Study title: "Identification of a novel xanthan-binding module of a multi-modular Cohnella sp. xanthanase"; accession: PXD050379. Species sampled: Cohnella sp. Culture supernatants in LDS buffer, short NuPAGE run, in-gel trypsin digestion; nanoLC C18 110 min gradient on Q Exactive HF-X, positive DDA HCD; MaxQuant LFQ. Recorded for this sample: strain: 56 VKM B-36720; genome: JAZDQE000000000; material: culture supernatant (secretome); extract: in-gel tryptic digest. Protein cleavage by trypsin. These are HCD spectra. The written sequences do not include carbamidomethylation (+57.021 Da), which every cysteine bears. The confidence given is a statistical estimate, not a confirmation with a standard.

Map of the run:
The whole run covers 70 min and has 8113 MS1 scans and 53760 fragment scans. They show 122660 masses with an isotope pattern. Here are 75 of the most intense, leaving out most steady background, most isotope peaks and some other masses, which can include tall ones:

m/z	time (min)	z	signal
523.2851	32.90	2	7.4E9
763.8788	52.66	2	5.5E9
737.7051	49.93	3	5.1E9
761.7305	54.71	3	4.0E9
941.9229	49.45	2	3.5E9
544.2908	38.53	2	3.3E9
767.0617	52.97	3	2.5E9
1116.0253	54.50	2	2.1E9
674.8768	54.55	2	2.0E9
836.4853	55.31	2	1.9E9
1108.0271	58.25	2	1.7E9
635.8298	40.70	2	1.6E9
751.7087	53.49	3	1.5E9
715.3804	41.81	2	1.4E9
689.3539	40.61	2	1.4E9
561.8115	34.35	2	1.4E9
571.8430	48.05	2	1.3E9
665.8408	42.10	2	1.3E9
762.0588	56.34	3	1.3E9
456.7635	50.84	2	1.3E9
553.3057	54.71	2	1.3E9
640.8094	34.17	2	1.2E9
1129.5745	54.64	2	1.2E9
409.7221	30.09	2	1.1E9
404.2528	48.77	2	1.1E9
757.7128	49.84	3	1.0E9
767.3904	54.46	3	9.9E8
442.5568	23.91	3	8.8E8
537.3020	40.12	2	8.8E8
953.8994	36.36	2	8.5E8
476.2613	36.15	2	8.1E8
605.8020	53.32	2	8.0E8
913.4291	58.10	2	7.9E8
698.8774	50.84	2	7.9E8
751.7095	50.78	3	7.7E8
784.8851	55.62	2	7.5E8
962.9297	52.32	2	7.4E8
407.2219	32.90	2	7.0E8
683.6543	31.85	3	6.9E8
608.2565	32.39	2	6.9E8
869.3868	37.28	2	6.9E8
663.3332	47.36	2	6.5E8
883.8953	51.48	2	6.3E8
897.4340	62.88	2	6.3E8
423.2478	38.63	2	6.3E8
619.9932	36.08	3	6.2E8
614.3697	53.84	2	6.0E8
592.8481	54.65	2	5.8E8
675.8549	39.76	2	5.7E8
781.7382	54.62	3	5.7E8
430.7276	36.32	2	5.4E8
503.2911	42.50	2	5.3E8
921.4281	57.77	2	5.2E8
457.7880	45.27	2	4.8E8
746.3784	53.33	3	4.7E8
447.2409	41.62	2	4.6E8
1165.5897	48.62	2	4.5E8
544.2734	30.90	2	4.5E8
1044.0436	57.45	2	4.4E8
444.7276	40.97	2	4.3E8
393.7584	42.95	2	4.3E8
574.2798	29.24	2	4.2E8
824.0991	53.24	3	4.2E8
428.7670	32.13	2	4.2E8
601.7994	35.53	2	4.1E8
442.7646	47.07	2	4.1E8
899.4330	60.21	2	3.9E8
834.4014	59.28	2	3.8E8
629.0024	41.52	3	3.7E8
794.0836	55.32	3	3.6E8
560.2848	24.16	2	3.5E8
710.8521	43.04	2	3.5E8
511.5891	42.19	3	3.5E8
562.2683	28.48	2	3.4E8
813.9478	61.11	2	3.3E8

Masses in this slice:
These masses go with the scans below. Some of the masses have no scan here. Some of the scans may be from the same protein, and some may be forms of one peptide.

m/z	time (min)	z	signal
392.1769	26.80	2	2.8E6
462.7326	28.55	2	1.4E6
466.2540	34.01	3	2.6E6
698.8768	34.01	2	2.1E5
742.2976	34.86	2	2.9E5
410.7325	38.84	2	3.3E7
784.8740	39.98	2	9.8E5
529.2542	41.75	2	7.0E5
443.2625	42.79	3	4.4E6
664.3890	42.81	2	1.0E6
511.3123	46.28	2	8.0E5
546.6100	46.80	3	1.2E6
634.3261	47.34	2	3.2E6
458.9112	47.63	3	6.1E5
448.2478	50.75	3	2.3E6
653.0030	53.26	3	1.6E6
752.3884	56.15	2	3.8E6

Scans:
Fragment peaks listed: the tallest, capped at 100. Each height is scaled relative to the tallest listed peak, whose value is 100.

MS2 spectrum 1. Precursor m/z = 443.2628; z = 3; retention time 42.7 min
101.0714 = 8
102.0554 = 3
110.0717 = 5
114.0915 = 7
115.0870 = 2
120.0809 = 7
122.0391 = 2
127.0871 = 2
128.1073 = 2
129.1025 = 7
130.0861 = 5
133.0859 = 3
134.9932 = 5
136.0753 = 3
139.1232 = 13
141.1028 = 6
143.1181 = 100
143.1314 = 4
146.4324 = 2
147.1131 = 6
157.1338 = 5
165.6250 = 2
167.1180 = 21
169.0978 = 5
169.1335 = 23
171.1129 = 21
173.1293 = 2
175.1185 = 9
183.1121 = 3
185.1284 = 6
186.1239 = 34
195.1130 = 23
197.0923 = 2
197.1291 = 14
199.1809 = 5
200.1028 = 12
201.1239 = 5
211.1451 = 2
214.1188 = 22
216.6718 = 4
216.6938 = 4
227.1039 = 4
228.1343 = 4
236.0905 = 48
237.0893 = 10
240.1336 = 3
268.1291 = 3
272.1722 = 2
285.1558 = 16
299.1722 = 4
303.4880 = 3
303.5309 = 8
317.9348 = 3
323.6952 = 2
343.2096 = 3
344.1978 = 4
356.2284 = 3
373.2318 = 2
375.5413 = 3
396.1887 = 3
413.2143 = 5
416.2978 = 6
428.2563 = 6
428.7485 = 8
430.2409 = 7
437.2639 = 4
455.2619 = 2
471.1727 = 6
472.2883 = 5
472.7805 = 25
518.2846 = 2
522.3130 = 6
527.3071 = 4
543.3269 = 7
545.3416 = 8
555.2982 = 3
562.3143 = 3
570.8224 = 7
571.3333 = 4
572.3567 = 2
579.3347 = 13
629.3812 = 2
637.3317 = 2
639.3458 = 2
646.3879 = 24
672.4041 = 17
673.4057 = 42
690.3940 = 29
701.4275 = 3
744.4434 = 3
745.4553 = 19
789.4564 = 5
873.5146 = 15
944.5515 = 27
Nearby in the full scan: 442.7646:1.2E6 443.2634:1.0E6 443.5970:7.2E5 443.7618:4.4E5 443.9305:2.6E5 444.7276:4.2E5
Ions assigned:
Imm-Q: 101.0714
Imm-E: 102.0554
y(1)-H2O+: 129.1025
y(1)-NH3+: 130.0861
a(2)+: 143.1181
y(1)+: 147.1131
b(2)+: 171.1129
b(3)-NH3+: 268.1291
b(3)+: 285.1558
VAQ internal: 299.1722
y(5)++: 323.6952
y(6)++: 373.2318
NVAQ internal: 413.2143
y(3)+: 416.2978
y(7)-H2O++: 428.2563
y(7)-NH3++: 428.7485
y(7)++: 437.2639
b(5)+: 455.2619
y(8)++: 472.7805
y(9)++: 522.3130
y(4)+: 545.3416
y(10)-NH3++: 570.8224
y(10)++: 579.3347
y(5)+: 646.3879
y(6)+: 745.4553
y(7)+: 873.5146
y(8)+: 944.5515
Candidates, best first: {"GLNVAQVTELRK": "99%"}
From: Large ribosomal subunit protein uL10 (rplJ, A0ABT6T960, Cohnella hashimotonis)

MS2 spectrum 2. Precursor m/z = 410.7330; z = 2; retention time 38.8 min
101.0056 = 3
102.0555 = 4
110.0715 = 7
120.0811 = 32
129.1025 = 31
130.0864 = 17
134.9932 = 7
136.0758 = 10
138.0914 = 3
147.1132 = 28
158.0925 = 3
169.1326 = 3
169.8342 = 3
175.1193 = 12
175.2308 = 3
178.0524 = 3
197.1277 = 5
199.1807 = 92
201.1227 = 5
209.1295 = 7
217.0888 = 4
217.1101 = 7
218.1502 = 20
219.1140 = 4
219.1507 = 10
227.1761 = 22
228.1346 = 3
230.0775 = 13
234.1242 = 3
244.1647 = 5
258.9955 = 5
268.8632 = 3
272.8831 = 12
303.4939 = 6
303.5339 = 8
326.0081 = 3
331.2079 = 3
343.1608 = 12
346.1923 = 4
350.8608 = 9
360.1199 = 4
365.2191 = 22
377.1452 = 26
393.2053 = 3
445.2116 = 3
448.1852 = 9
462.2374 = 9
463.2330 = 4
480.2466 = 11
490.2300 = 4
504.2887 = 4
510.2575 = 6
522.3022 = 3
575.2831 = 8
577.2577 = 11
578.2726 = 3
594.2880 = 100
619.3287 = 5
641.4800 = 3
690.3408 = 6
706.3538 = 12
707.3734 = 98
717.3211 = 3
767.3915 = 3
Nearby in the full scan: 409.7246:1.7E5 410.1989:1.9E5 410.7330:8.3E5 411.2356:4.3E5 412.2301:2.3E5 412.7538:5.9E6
Ions assigned:
Imm-F: 120.0811
y(1)-H2O+: 129.1025
y(1)-NH3+: 130.0864
y(1)+: 147.1132
a(2)+: 199.1807
y(2)-NH3+: 201.1227
y(2)+: 218.1502
FA internal: 219.1140
b(2)+: 227.1761
LN internal: 228.1346
ND internal: 230.0775
LND internal: 343.1608
y(3)+: 365.2191
NDF internal: 377.1452
NDFA internal: 448.1852
y(4)-H2O+: 462.2374
y(4)+: 480.2466
LNDF internal: 490.2300
y(5)-NH3+: 577.2577
y(5)+: 594.2880
y(6)-NH3+: 690.3408
y(6)+: 707.3734
Candidates, best first: {"ILNDFAK": "99%"}
From: Large ribosomal subunit protein uL10 (rplJ, A0ABT6T960, Cohnella hashimotonis)

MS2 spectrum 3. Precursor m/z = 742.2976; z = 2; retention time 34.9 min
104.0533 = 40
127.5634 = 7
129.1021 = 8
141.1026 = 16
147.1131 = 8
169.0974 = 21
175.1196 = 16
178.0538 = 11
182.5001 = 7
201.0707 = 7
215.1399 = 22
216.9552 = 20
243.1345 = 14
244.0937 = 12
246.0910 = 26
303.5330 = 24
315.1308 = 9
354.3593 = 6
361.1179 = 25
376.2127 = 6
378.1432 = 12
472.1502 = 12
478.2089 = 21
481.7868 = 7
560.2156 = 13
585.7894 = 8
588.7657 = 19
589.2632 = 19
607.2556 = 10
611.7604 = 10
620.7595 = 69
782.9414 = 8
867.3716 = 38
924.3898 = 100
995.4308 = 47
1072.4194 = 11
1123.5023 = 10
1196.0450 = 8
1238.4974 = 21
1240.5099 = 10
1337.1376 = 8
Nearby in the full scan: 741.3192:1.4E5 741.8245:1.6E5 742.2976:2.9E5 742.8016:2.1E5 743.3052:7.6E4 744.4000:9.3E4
Ions assigned:
Imm-M: 104.0533
y(1)+: 175.1196
DQ internal: 244.0937
b(2)+: 246.0910
DQA internal: 315.1308
b(3)+: 361.1179
b(4)-NH3+: 472.1502
y(4)+: 478.2089
b(5)+: 560.2156
y(5)+: 607.2556
y(7)+: 867.3716
y(8)+: 924.3898
y(9)+: 995.4308
y(10)+: 1123.5023
y(11)+: 1238.4974
Candidates, best first: {"MNDQAGPYEGMDR": "90%"}
From: Valine--tRNA ligase (valS, A0ABT6TDE8, Cohnella hashimotonis)

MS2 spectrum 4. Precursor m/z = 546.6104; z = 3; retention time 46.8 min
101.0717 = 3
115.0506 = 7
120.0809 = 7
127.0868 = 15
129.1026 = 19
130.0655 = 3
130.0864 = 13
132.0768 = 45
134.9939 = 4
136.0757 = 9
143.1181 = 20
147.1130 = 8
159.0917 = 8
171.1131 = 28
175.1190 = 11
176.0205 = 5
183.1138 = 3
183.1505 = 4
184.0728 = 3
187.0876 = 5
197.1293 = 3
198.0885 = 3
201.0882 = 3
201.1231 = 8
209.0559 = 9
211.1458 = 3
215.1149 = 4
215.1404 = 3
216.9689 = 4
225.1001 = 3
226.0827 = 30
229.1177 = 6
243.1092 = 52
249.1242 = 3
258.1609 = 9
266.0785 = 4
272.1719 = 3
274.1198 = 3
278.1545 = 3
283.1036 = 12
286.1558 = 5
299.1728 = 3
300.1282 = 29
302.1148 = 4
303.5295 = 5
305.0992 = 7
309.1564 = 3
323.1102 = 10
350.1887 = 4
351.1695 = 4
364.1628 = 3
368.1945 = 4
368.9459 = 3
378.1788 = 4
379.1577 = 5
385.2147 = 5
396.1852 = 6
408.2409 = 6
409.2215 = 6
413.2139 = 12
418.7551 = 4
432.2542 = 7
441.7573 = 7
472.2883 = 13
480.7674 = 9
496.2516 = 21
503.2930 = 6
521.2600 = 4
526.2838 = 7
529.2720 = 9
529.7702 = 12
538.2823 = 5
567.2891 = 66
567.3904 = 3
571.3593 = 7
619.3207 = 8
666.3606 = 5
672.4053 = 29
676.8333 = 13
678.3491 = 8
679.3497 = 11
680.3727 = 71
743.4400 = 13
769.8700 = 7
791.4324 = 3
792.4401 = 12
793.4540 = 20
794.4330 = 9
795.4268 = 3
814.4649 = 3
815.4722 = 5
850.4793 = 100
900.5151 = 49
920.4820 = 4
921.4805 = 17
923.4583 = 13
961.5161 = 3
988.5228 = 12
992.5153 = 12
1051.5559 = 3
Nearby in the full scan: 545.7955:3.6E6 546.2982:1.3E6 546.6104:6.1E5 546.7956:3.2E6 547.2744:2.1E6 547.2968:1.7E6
Ions assigned:
Imm-Q: 101.0717
Imm-Y: 136.0757
Imm-W: 159.0917
y(1)+: 175.1190
a(2)+: 258.1609
b(2)+: 286.1558
y(10)+++: 413.2139
y(4)+: 432.2542
y(5)+: 503.2930
y(9)++: 526.2838
y(10)++: 619.3207
y(6)+: 666.3606
y(11)++: 676.8333
y(12)++: 769.8700
y(8)+: 923.4583
y(9)+: 1051.5559
Candidates, best first: {"VWDWKEQYAGSIR": "90%"}
From: Valine--tRNA ligase (valS, A0ABT6TDE8, Cohnella hashimotonis)

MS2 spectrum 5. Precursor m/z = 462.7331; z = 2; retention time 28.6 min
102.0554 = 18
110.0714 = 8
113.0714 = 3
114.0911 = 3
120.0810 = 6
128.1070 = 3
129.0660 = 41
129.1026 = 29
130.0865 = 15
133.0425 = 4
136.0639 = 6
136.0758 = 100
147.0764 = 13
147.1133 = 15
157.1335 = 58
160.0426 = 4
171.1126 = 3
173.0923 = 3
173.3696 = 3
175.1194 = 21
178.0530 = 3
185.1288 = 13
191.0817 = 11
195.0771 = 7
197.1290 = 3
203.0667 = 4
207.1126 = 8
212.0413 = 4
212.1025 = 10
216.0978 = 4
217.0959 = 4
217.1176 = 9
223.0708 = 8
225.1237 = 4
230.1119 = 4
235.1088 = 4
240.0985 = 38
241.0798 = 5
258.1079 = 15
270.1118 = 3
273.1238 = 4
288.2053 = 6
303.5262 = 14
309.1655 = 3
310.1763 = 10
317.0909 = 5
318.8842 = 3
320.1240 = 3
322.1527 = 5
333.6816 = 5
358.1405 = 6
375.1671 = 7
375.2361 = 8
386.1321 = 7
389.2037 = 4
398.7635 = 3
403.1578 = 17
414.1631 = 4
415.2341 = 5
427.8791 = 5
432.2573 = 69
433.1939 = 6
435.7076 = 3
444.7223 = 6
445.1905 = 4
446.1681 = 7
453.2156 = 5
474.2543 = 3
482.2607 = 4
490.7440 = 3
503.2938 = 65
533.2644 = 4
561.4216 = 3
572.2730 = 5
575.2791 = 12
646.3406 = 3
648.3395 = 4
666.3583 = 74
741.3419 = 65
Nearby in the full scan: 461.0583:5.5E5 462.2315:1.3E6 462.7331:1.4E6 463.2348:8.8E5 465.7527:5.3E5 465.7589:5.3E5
Ions assigned:
a(1)+: 102.0554
AG internal: 129.0660
Imm-Y: 136.0758
y(1)+: 175.1194
YA-CO internal: 207.1126
AGS internal: 216.0978
a(2)+: 230.1119
YA internal: 235.1088
b(2)-H2O+: 240.0985
b(2)-NH3+: 241.0798
b(2)+: 258.1079
y(2)+: 288.2053
y(6)++: 333.6816
y(3)+: 375.2361
b(3)-H2O+: 403.1578
y(4)-NH3+: 415.2341
y(4)+: 432.2573
y(5)+: 503.2938
y(6)+: 666.3583
Candidates, best first: {"EQYAGSIR selected as M+1": "99%"}
From: Valine--tRNA ligase (valS, A0ABT6TDE8, Cohnella hashimotonis)

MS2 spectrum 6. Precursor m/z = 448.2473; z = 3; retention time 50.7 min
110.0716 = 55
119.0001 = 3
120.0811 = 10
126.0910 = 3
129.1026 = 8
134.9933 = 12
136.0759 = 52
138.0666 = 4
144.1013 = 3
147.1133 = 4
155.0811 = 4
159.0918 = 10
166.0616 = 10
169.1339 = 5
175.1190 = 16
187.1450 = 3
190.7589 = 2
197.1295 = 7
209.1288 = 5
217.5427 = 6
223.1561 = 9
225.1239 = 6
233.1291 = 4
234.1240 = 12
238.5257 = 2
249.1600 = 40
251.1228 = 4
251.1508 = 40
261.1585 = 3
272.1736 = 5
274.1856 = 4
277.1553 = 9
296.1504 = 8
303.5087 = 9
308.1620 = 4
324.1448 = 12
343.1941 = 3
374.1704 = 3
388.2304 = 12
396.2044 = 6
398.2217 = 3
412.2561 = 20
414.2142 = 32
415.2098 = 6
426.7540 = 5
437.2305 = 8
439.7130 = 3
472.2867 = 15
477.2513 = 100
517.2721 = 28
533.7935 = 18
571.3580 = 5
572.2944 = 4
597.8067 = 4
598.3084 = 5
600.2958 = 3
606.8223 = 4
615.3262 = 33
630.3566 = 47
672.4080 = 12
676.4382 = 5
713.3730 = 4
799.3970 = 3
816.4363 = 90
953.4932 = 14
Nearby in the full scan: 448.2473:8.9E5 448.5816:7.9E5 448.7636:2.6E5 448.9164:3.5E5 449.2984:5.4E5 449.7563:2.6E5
Ions assigned:
Imm-H: 110.0716
Imm-Y: 136.0759
Imm-W: 159.0918
y(1)+: 175.1190
LH-CO internal: 223.1561
a(2)+: 249.1600
LH internal: 251.1508
y(2)+: 274.1856
b(2)+: 277.1553
HW-CO internal: 296.1504
HW internal: 324.1448
y(3)+: 388.2304
YLH internal: 414.2142
LHW internal: 437.2305
y(7)++: 477.2513
y(4)+: 517.2721
y(8)++: 533.7935
YLHW internal: 600.2958
y(9)++: 615.3262
y(5)+: 630.3566
b(5)+: 713.3730
y(6)+: 816.4363
y(7)+: 953.4932
Candidates, best first: {"IYLHWIENVR": "99%"}
From: Valine--tRNA ligase (valS, A0ABT6TDE8, Cohnella hashimotonis)

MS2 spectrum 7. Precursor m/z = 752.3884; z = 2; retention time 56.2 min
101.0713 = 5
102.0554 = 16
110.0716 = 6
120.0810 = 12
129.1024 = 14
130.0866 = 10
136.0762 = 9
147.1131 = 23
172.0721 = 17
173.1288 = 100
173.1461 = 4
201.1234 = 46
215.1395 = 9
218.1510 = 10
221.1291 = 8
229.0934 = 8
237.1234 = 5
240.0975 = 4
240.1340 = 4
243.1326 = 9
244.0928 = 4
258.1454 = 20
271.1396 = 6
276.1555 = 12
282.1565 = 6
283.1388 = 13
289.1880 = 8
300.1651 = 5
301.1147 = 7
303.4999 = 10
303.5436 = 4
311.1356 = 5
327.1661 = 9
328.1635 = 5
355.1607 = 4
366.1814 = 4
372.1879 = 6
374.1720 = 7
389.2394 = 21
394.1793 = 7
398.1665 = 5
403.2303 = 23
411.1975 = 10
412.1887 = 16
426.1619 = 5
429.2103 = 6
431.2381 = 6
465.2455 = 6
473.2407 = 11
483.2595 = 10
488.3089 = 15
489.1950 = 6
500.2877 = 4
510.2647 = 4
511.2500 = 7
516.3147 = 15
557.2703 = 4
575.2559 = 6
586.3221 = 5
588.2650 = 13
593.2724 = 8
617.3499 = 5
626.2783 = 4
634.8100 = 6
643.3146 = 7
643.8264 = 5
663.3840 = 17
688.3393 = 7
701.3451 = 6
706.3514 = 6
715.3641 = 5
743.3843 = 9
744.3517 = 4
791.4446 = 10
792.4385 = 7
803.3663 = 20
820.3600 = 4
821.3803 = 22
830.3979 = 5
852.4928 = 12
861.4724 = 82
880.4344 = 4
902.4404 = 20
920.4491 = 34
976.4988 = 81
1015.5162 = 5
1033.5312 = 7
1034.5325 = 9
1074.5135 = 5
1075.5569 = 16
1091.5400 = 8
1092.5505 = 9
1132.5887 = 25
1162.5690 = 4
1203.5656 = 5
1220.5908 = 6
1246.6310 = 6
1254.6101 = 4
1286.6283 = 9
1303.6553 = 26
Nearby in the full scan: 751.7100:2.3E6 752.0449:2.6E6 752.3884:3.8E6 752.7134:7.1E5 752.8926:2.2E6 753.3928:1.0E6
Ions assigned:
Imm-E: 102.0554
Imm-F: 120.0810
y(1)-H2O+: 129.1024
y(1)-NH3+: 130.0866
y(1)+: 147.1131
GN internal: 172.0721
a(2)+: 173.1288
b(2)+: 201.1234
IE-CO internal: 215.1395
GNG internal: 229.0934
b(3)-H2O+: 240.1340
IE internal: 243.1326
b(3)+: 258.1454
NGV internal: 271.1396
y(2)+: 276.1555
GNGV internal: 328.1635
b(4)-NH3+: 355.1607
b(4)+: 372.1879
PFE internal: 374.1720
y(3)+: 389.2394
b(5)-H2O+: 411.1975
b(5)+: 429.2103
y(7)++: 431.2381
PFEV internal: 473.2407
y(4)+: 488.3089
DPFE internal: 489.1950
b(6)-H2O+: 510.2647
b(6)-NH3+: 511.2500
PFEVI internal: 586.3221
y(5)+: 617.3499
b(7)-NH3+: 626.2783
PFEVIE internal: 715.3641
prec-H2O++: 743.3843
y(7)+: 861.4724
y(8)+: 976.4988
y(10)+: 1132.5887
y(11)+: 1246.6310
y(12)-NH3+: 1286.6283
y(12)+: 1303.6553
Candidates, best first: {"SLGNGVDPFEVIEK": "99%"}
From: Valine--tRNA ligase (valS, A0ABT6TDE8, Cohnella hashimotonis)

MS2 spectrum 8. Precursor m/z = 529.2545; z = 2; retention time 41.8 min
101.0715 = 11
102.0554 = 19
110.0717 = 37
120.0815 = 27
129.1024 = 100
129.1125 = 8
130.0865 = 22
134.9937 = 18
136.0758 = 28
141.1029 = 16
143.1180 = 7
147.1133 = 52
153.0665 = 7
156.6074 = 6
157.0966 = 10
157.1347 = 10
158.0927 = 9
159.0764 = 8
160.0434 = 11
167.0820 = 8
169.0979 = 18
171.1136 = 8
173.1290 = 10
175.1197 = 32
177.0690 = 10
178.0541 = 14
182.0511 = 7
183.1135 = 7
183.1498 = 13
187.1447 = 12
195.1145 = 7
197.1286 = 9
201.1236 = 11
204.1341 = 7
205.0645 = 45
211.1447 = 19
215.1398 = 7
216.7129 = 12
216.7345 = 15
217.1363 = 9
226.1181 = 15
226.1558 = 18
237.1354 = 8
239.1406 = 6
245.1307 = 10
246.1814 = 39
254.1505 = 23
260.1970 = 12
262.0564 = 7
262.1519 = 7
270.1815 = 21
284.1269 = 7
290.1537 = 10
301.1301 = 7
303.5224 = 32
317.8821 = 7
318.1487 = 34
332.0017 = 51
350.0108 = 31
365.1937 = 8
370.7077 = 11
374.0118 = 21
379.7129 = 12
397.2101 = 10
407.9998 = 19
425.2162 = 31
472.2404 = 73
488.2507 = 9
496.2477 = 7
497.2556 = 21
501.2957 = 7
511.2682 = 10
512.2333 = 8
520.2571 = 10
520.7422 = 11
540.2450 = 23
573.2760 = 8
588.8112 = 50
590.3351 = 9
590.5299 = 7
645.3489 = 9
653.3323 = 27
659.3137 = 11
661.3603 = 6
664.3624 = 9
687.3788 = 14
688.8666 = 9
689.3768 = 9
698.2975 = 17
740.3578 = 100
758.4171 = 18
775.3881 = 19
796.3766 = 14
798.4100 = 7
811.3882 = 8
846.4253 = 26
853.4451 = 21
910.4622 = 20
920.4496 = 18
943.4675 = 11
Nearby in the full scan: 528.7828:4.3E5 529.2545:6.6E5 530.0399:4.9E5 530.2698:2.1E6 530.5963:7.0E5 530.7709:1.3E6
Ions assigned:
Imm-R: 129.1125
Imm-Y: 136.0758
y(1)-NH3+: 158.0927
y(1)+: 175.1197
a(2)+: 177.0690
b(2)+: 205.0645
b(3)-CH4SO+: 254.1505
y(2)+: 262.1519
a(3)+: 290.1537
b(3)+: 318.1487
y(3)+: 425.2162
prec-CH4SO++: 497.2556
prec-H2O++: 520.2571
prec-NH3++: 520.7422
y(4)+: 540.2450
y(5)+: 653.3323
y(6)+: 740.3578
y(7)+: 853.4451
y(8)+: 910.4622
Candidates, best first: {"M(+15.99)GLSLDYSR": "99%"}
From: Valine--tRNA ligase (valS, A0ABT6TDE8, Cohnella hashimotonis)

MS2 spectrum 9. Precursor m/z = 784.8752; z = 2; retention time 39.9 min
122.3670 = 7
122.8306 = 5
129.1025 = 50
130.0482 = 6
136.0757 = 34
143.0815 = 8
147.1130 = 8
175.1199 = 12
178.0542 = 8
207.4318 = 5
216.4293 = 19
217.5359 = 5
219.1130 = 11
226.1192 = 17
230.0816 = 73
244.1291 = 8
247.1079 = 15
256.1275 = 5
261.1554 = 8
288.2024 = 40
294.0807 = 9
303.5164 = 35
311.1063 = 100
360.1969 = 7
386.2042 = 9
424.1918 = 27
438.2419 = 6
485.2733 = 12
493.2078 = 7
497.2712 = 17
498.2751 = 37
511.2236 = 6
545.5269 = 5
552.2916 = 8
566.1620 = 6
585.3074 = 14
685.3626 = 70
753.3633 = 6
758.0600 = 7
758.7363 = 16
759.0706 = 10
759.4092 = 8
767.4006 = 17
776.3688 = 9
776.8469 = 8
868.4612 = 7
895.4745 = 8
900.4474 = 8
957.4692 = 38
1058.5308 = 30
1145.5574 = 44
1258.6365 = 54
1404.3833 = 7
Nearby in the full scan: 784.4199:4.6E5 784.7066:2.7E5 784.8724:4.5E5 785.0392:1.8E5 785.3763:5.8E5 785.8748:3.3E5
Ions assigned:
Imm-Y: 136.0757
y(1)+: 175.1199
b(2)-CH4SO+: 247.1079
TPG internal: 256.1275
y(2)+: 288.2024
b(2)+: 311.1063
y(3)-NH3+: 386.2042
b(3)+: 424.1918
b(4)-H2O+: 493.2078
b(4)+: 511.2236
y(6)+: 685.3626
prec-NH3++: 776.3688
y(8)+: 900.4474
y(9)+: 957.4692
y(10)+: 1058.5308
y(11)+: 1145.5574
y(12)+: 1258.6365
Candidates, best first: {"YM(+15.99)LSTGNTPGQDLR": "99%"}
From: Valine--tRNA ligase (valS, A0ABT6TDE8, Cohnella hashimotonis)

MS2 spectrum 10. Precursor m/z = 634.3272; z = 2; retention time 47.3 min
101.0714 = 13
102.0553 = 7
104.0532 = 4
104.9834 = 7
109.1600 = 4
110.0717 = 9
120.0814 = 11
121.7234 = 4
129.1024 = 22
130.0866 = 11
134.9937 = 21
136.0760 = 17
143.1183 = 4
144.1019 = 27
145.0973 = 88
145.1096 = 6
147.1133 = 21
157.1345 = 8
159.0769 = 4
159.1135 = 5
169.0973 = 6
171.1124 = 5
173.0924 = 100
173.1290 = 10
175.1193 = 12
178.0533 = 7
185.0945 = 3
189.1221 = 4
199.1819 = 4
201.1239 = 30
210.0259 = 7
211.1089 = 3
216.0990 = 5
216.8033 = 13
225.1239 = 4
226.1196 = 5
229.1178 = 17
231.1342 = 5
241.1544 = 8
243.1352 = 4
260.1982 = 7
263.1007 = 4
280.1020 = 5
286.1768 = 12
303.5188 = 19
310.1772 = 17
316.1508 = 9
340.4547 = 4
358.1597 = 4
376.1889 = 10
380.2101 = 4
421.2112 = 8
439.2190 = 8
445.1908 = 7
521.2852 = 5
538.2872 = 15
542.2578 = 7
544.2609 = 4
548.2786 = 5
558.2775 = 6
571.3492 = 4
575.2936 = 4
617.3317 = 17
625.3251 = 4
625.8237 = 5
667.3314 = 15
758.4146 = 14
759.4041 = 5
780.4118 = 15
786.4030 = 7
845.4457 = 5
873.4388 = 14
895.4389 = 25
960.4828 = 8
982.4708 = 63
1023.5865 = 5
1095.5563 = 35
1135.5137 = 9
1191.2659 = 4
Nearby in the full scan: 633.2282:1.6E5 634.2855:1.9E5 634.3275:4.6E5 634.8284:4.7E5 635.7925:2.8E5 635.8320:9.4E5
Ions assigned:
Imm-E: 102.0553
y(1)-H2O+: 129.1024
y(1)-NH3+: 130.0866
Imm-Y: 136.0760
a(2)+: 145.0973
y(1)+: 147.1133
b(2)+: 173.0924
LS-CO internal: 173.1290
LS internal: 201.1239
IE-H2O internal: 225.1239
DI internal: 229.1178
IE internal: 243.1352
b(3)+: 286.1768
y(2)+: 310.1772
LSD internal: 316.1508
DIE internal: 358.1597
y(3)-H2O+: 421.2112
y(3)+: 439.2190
SDIE internal: 445.1908
y(4)+: 538.2872
y(9)++: 548.2786
y(10)-NH3++: 575.2936
prec-H2O++: 625.3251
prec-H2O++ 13C: 625.8237
y(5)+: 667.3314
y(6)+: 780.4118
y(7)+: 895.4389
y(8)+: 982.4708
y(9)+: 1095.5563
Candidates, best first: {"TALSDIEVEYK": "99%"}
From: Valine--tRNA ligase (valS, A0ABT6TDE8, Cohnella hashimotonis)

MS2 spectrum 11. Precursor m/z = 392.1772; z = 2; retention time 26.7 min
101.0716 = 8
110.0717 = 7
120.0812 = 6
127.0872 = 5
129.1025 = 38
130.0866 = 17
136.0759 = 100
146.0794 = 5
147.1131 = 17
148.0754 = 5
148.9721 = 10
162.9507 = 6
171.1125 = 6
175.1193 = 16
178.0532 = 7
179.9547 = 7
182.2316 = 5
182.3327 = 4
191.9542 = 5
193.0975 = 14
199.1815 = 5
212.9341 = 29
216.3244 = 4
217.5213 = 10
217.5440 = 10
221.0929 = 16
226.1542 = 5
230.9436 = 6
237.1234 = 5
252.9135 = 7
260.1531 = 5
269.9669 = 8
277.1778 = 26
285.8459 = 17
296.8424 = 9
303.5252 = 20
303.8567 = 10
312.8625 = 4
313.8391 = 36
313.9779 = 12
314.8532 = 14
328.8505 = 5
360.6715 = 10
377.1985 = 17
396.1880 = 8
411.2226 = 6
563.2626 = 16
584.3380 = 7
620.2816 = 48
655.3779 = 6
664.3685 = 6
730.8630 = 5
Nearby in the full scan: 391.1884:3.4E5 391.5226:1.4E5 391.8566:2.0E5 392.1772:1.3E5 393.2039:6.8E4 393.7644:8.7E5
Ions assigned:
Imm-Y: 136.0759
y(1)+: 175.1193
a(2)+: 193.0975
b(2)+: 221.0929
y(3)+: 377.1985
y(5)+: 563.2626
y(6)+: 620.2816
Candidates, best first: {"YGADAMR": "80%"}
From: Valine--tRNA ligase (valS, A0ABT6TDE8, Cohnella hashimotonis), if the peptide is right

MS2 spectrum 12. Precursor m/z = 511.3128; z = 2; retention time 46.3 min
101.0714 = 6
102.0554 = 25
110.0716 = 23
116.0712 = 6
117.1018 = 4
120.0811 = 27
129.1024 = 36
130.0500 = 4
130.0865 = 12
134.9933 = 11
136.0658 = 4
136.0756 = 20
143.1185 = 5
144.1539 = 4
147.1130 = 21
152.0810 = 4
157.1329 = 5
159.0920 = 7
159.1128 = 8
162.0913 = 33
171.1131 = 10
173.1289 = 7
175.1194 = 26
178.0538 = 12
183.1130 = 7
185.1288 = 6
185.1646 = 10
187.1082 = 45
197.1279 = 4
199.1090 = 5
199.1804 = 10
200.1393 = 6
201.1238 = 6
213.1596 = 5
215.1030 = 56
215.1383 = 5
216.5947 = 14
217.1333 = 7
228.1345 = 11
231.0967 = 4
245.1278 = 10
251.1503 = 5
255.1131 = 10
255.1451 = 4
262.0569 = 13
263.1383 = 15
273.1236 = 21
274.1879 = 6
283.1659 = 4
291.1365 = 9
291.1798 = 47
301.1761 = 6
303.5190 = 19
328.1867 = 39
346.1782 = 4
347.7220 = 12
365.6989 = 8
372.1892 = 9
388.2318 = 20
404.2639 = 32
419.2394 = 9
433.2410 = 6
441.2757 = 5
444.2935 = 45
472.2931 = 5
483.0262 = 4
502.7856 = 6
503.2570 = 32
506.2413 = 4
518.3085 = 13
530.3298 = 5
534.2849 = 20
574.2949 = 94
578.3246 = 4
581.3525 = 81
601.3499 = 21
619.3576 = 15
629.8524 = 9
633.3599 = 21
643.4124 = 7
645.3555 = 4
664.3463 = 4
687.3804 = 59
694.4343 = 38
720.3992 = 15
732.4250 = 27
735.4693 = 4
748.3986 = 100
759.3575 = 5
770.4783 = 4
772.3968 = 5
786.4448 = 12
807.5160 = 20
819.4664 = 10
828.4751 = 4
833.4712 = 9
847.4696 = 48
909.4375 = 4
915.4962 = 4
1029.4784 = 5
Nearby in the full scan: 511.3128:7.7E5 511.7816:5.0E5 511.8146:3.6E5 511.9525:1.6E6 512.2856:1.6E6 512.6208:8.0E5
Ions assigned:
Imm-H: 110.0716
y(1)+: 175.1194
a(2)+: 187.1082
b(2)+: 215.1030
y(2)+: 274.1879
y(5)++: 291.1798
b(3)+: 328.1867
y(6)++: 347.7220
y(7)++: 404.2639
b(4)+: 441.2757
y(4)+: 444.2935
b(5)+: 578.3246
y(5)+: 581.3525
y(6)+: 694.4343
y(7)+: 807.5160
Candidates, best first: {"DVLIHGLVR": "99%"}
From: Valine--tRNA ligase (valS, A0ABT6TDE8, Cohnella hashimotonis)

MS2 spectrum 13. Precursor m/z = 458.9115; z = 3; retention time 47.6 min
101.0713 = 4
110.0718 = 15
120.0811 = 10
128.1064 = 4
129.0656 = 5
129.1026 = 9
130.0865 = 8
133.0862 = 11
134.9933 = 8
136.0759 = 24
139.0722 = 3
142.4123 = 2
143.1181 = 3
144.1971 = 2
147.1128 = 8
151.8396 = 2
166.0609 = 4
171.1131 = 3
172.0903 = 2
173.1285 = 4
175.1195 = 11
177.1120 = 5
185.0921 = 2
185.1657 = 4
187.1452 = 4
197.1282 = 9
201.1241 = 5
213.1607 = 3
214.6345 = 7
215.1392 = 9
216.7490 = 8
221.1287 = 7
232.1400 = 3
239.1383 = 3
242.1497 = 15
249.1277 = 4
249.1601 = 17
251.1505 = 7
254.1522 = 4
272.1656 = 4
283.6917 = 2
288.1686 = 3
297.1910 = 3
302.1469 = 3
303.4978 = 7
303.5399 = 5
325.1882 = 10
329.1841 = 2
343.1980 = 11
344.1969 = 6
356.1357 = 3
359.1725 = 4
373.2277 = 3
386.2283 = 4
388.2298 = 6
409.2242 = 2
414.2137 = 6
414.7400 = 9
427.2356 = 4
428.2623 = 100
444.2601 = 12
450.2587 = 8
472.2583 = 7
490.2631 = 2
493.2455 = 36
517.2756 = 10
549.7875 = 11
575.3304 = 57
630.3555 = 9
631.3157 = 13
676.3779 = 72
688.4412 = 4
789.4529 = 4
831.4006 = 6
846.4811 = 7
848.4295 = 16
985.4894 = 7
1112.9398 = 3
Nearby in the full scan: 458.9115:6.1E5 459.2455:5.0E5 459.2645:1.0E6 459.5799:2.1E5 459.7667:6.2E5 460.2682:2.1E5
Relative to scan 6, the neutral mass is about 31.99 Da heavier. Recurring here: that scan's y(1)+, y(3)+, y(4)+ and y(5)+. Moved by the same mass, divided by the ion's charge: scan 6's y(6)+ to 848.4295, y(7)+ to 985.4894, y(7)++ to 493.2455, y(8)++ to 549.7875, y(9)++ to 631.3157.
Ions assigned:
Imm-H: 110.0718
Imm-Y: 136.0759
y(1)+: 175.1195
a(2)+: 249.1601
y(3)+: 388.2298
YLH internal: 414.2137
y(7)++: 493.2455
y(4)+: 517.2756
y(8)++: 549.7875
y(5)+: 630.3555
y(9)++: 631.3157
y(6)-NH3+: 831.4006
y(6)+: 848.4295
y(7)+: 985.4894
Candidates, best first: {"IYLHW(+31.99)IENVR": "90%"}
From: Valine--tRNA ligase (valS, A0ABT6TDE8, Cohnella hashimotonis)

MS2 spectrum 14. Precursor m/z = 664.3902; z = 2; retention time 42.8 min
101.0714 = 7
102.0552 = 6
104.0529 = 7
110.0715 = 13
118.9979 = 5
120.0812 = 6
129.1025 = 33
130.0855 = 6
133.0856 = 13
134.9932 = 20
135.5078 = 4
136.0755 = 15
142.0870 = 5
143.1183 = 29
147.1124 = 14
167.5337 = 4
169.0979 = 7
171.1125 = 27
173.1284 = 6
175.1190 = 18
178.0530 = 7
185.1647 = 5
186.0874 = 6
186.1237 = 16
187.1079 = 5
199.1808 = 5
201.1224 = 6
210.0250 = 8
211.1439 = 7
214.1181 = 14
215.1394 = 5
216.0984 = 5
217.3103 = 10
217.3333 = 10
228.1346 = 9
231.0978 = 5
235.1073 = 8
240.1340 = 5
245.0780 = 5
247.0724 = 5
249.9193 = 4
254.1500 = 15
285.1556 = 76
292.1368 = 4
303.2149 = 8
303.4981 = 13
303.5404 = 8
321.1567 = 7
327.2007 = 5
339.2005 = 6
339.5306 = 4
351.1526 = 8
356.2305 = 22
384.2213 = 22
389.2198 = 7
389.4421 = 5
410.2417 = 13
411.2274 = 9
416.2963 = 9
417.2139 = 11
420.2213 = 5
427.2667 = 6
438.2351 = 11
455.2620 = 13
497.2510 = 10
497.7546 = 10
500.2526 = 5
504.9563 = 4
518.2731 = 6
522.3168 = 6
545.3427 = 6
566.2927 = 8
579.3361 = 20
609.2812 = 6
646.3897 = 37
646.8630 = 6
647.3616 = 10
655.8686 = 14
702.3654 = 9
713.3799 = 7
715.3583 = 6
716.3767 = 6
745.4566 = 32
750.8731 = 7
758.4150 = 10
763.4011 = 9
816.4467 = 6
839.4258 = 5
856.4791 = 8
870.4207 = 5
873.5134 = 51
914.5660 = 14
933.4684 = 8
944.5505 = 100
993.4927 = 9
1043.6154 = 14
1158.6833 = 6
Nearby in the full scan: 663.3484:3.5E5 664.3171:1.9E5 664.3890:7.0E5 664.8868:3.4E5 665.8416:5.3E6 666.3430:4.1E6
The same neutral mass as scan 1, in a different charge state and at about the same time. The peaks in common include scan 1's y(3)+, y(4)+, y(5)+, y(6)+, y(7)+, y(8)+, y(9)++ and y(10)++.
Ions assigned:
Imm-Q: 101.0714
Imm-E: 102.0552
y(1)-H2O+: 129.1025
y(1)-NH3+: 130.0855
a(2)+: 143.1183
y(1)+: 147.1124
b(2)+: 171.1125
VT-CO internal: 173.1284
NV-CO internal: 186.1237
VT internal: 201.1224
NV internal: 214.1181
LN internal: 228.1346
TE internal: 231.0978
b(3)+: 285.1556
y(2)+: 303.2149
LNV internal: 327.2007
a(4)+: 356.2305
b(4)+: 384.2213
y(3)+: 416.2963
a(5)+: 427.2667
b(5)-NH3+: 438.2351
b(5)+: 455.2620
y(9)++: 522.3168
y(4)+: 545.3427
b(6)-NH3+: 566.2927
y(10)++: 579.3361
y(5)+: 646.3897
prec-NH3++: 655.8686
y(6)+: 745.4566
y(7)-NH3+: 856.4791
y(7)+: 873.5134
y(8)+: 944.5505
y(9)+: 1043.6154
Candidates, best first: {"GLNVAQVTELRK": "99%"}
From: Large ribosomal subunit protein uL10 (rplJ, A0ABT6T960, Cohnella hashimotonis)

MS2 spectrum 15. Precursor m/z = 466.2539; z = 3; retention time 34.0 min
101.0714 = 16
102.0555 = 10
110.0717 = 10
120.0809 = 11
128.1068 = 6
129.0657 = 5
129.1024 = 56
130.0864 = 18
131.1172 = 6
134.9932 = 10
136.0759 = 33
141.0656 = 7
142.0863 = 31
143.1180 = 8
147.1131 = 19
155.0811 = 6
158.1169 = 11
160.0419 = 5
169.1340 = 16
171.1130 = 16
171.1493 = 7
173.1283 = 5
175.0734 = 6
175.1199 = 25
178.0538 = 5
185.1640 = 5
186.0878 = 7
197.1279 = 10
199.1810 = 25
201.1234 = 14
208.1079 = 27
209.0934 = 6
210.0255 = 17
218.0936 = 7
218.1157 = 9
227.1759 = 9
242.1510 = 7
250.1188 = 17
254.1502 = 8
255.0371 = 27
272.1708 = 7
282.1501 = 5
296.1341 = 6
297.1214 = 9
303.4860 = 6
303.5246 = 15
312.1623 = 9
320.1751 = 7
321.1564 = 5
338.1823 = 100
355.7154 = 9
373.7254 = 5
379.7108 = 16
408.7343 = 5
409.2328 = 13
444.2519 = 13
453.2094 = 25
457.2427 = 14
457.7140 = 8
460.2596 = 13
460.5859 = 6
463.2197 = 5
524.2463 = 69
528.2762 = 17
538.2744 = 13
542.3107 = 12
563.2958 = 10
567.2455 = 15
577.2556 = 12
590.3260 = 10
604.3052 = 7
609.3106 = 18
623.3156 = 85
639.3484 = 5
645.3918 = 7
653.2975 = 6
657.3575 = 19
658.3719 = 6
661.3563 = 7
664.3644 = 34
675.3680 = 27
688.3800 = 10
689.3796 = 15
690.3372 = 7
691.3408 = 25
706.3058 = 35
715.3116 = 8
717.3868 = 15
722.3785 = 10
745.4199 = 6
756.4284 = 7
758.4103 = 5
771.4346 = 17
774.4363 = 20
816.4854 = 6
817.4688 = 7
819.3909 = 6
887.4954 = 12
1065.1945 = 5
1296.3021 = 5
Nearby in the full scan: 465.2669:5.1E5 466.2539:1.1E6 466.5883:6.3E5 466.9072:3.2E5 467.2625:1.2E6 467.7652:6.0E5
Ions assigned:
Imm-Y: 136.0759
y(1)+: 175.1199
y(5)++: 312.1623
y(2)-NH3+: 321.1564
y(2)+: 338.1823
y(3)+: 453.2094
y(4)+: 524.2463
y(5)+: 623.3156
b(7)-H2O+: 657.3575
b(7)+: 675.3680
y(6)+: 722.3785
b(8)-H2O+: 756.4284
b(8)+: 774.4363
Candidates, best first: {"LKSSASTVVADYR": "98%"}
From: Large ribosomal subunit protein uL10 (rplJ, A0ABT6T960, Cohnella hashimotonis)

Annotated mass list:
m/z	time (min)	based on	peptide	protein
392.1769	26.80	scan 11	YGADAMR (uncertain)	valS, if the peptide is right
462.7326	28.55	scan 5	EQYAGSIR selected as M+1	valS
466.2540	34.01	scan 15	LKSSASTVVADYR	rplJ
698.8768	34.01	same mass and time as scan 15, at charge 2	LKSSASTVVADYR	rplJ
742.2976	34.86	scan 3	MNDQAGPYEGMDR	valS
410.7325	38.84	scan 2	ILNDFAK	rplJ
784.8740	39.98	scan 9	YM(+15.99)LSTGNTPGQDLR	valS
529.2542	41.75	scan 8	M(+15.99)GLSLDYSR	valS
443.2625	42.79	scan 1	GLNVAQVTELRK	rplJ
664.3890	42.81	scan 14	GLNVAQVTELRK	rplJ
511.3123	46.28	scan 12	DVLIHGLVR	valS
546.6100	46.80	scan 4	VWDWKEQYAGSIR	valS
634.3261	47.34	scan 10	TALSDIEVEYK	valS
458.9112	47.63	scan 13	IYLHW(+31.99)IENVR	valS
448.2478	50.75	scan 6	IYLHWIENVR	valS
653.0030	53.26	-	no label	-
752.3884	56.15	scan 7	SLGNGVDPFEVIEK	valS

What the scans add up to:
- Scans 1, 2, 14 and 15: 3 peptides of Large ribosomal subunit protein uL10 (rplJ, A0ABT6T960, Cohnella hashimotonis). These scans cover residues 21-45 and 97-103 of its 167 residues.
- Scans 3, 4, 5, 6, 7, 8, 9, 10, 12 and 13: 9 peptides of Valine--tRNA ligase (valS, A0ABT6TDE8, Cohnella hashimotonis). These scans cover residues 124-136, 142-150, 191-201, 311-323, 399-408, 513-521, 531-544 and 552-565 of its 883 residues. Scan 11 may belong here too.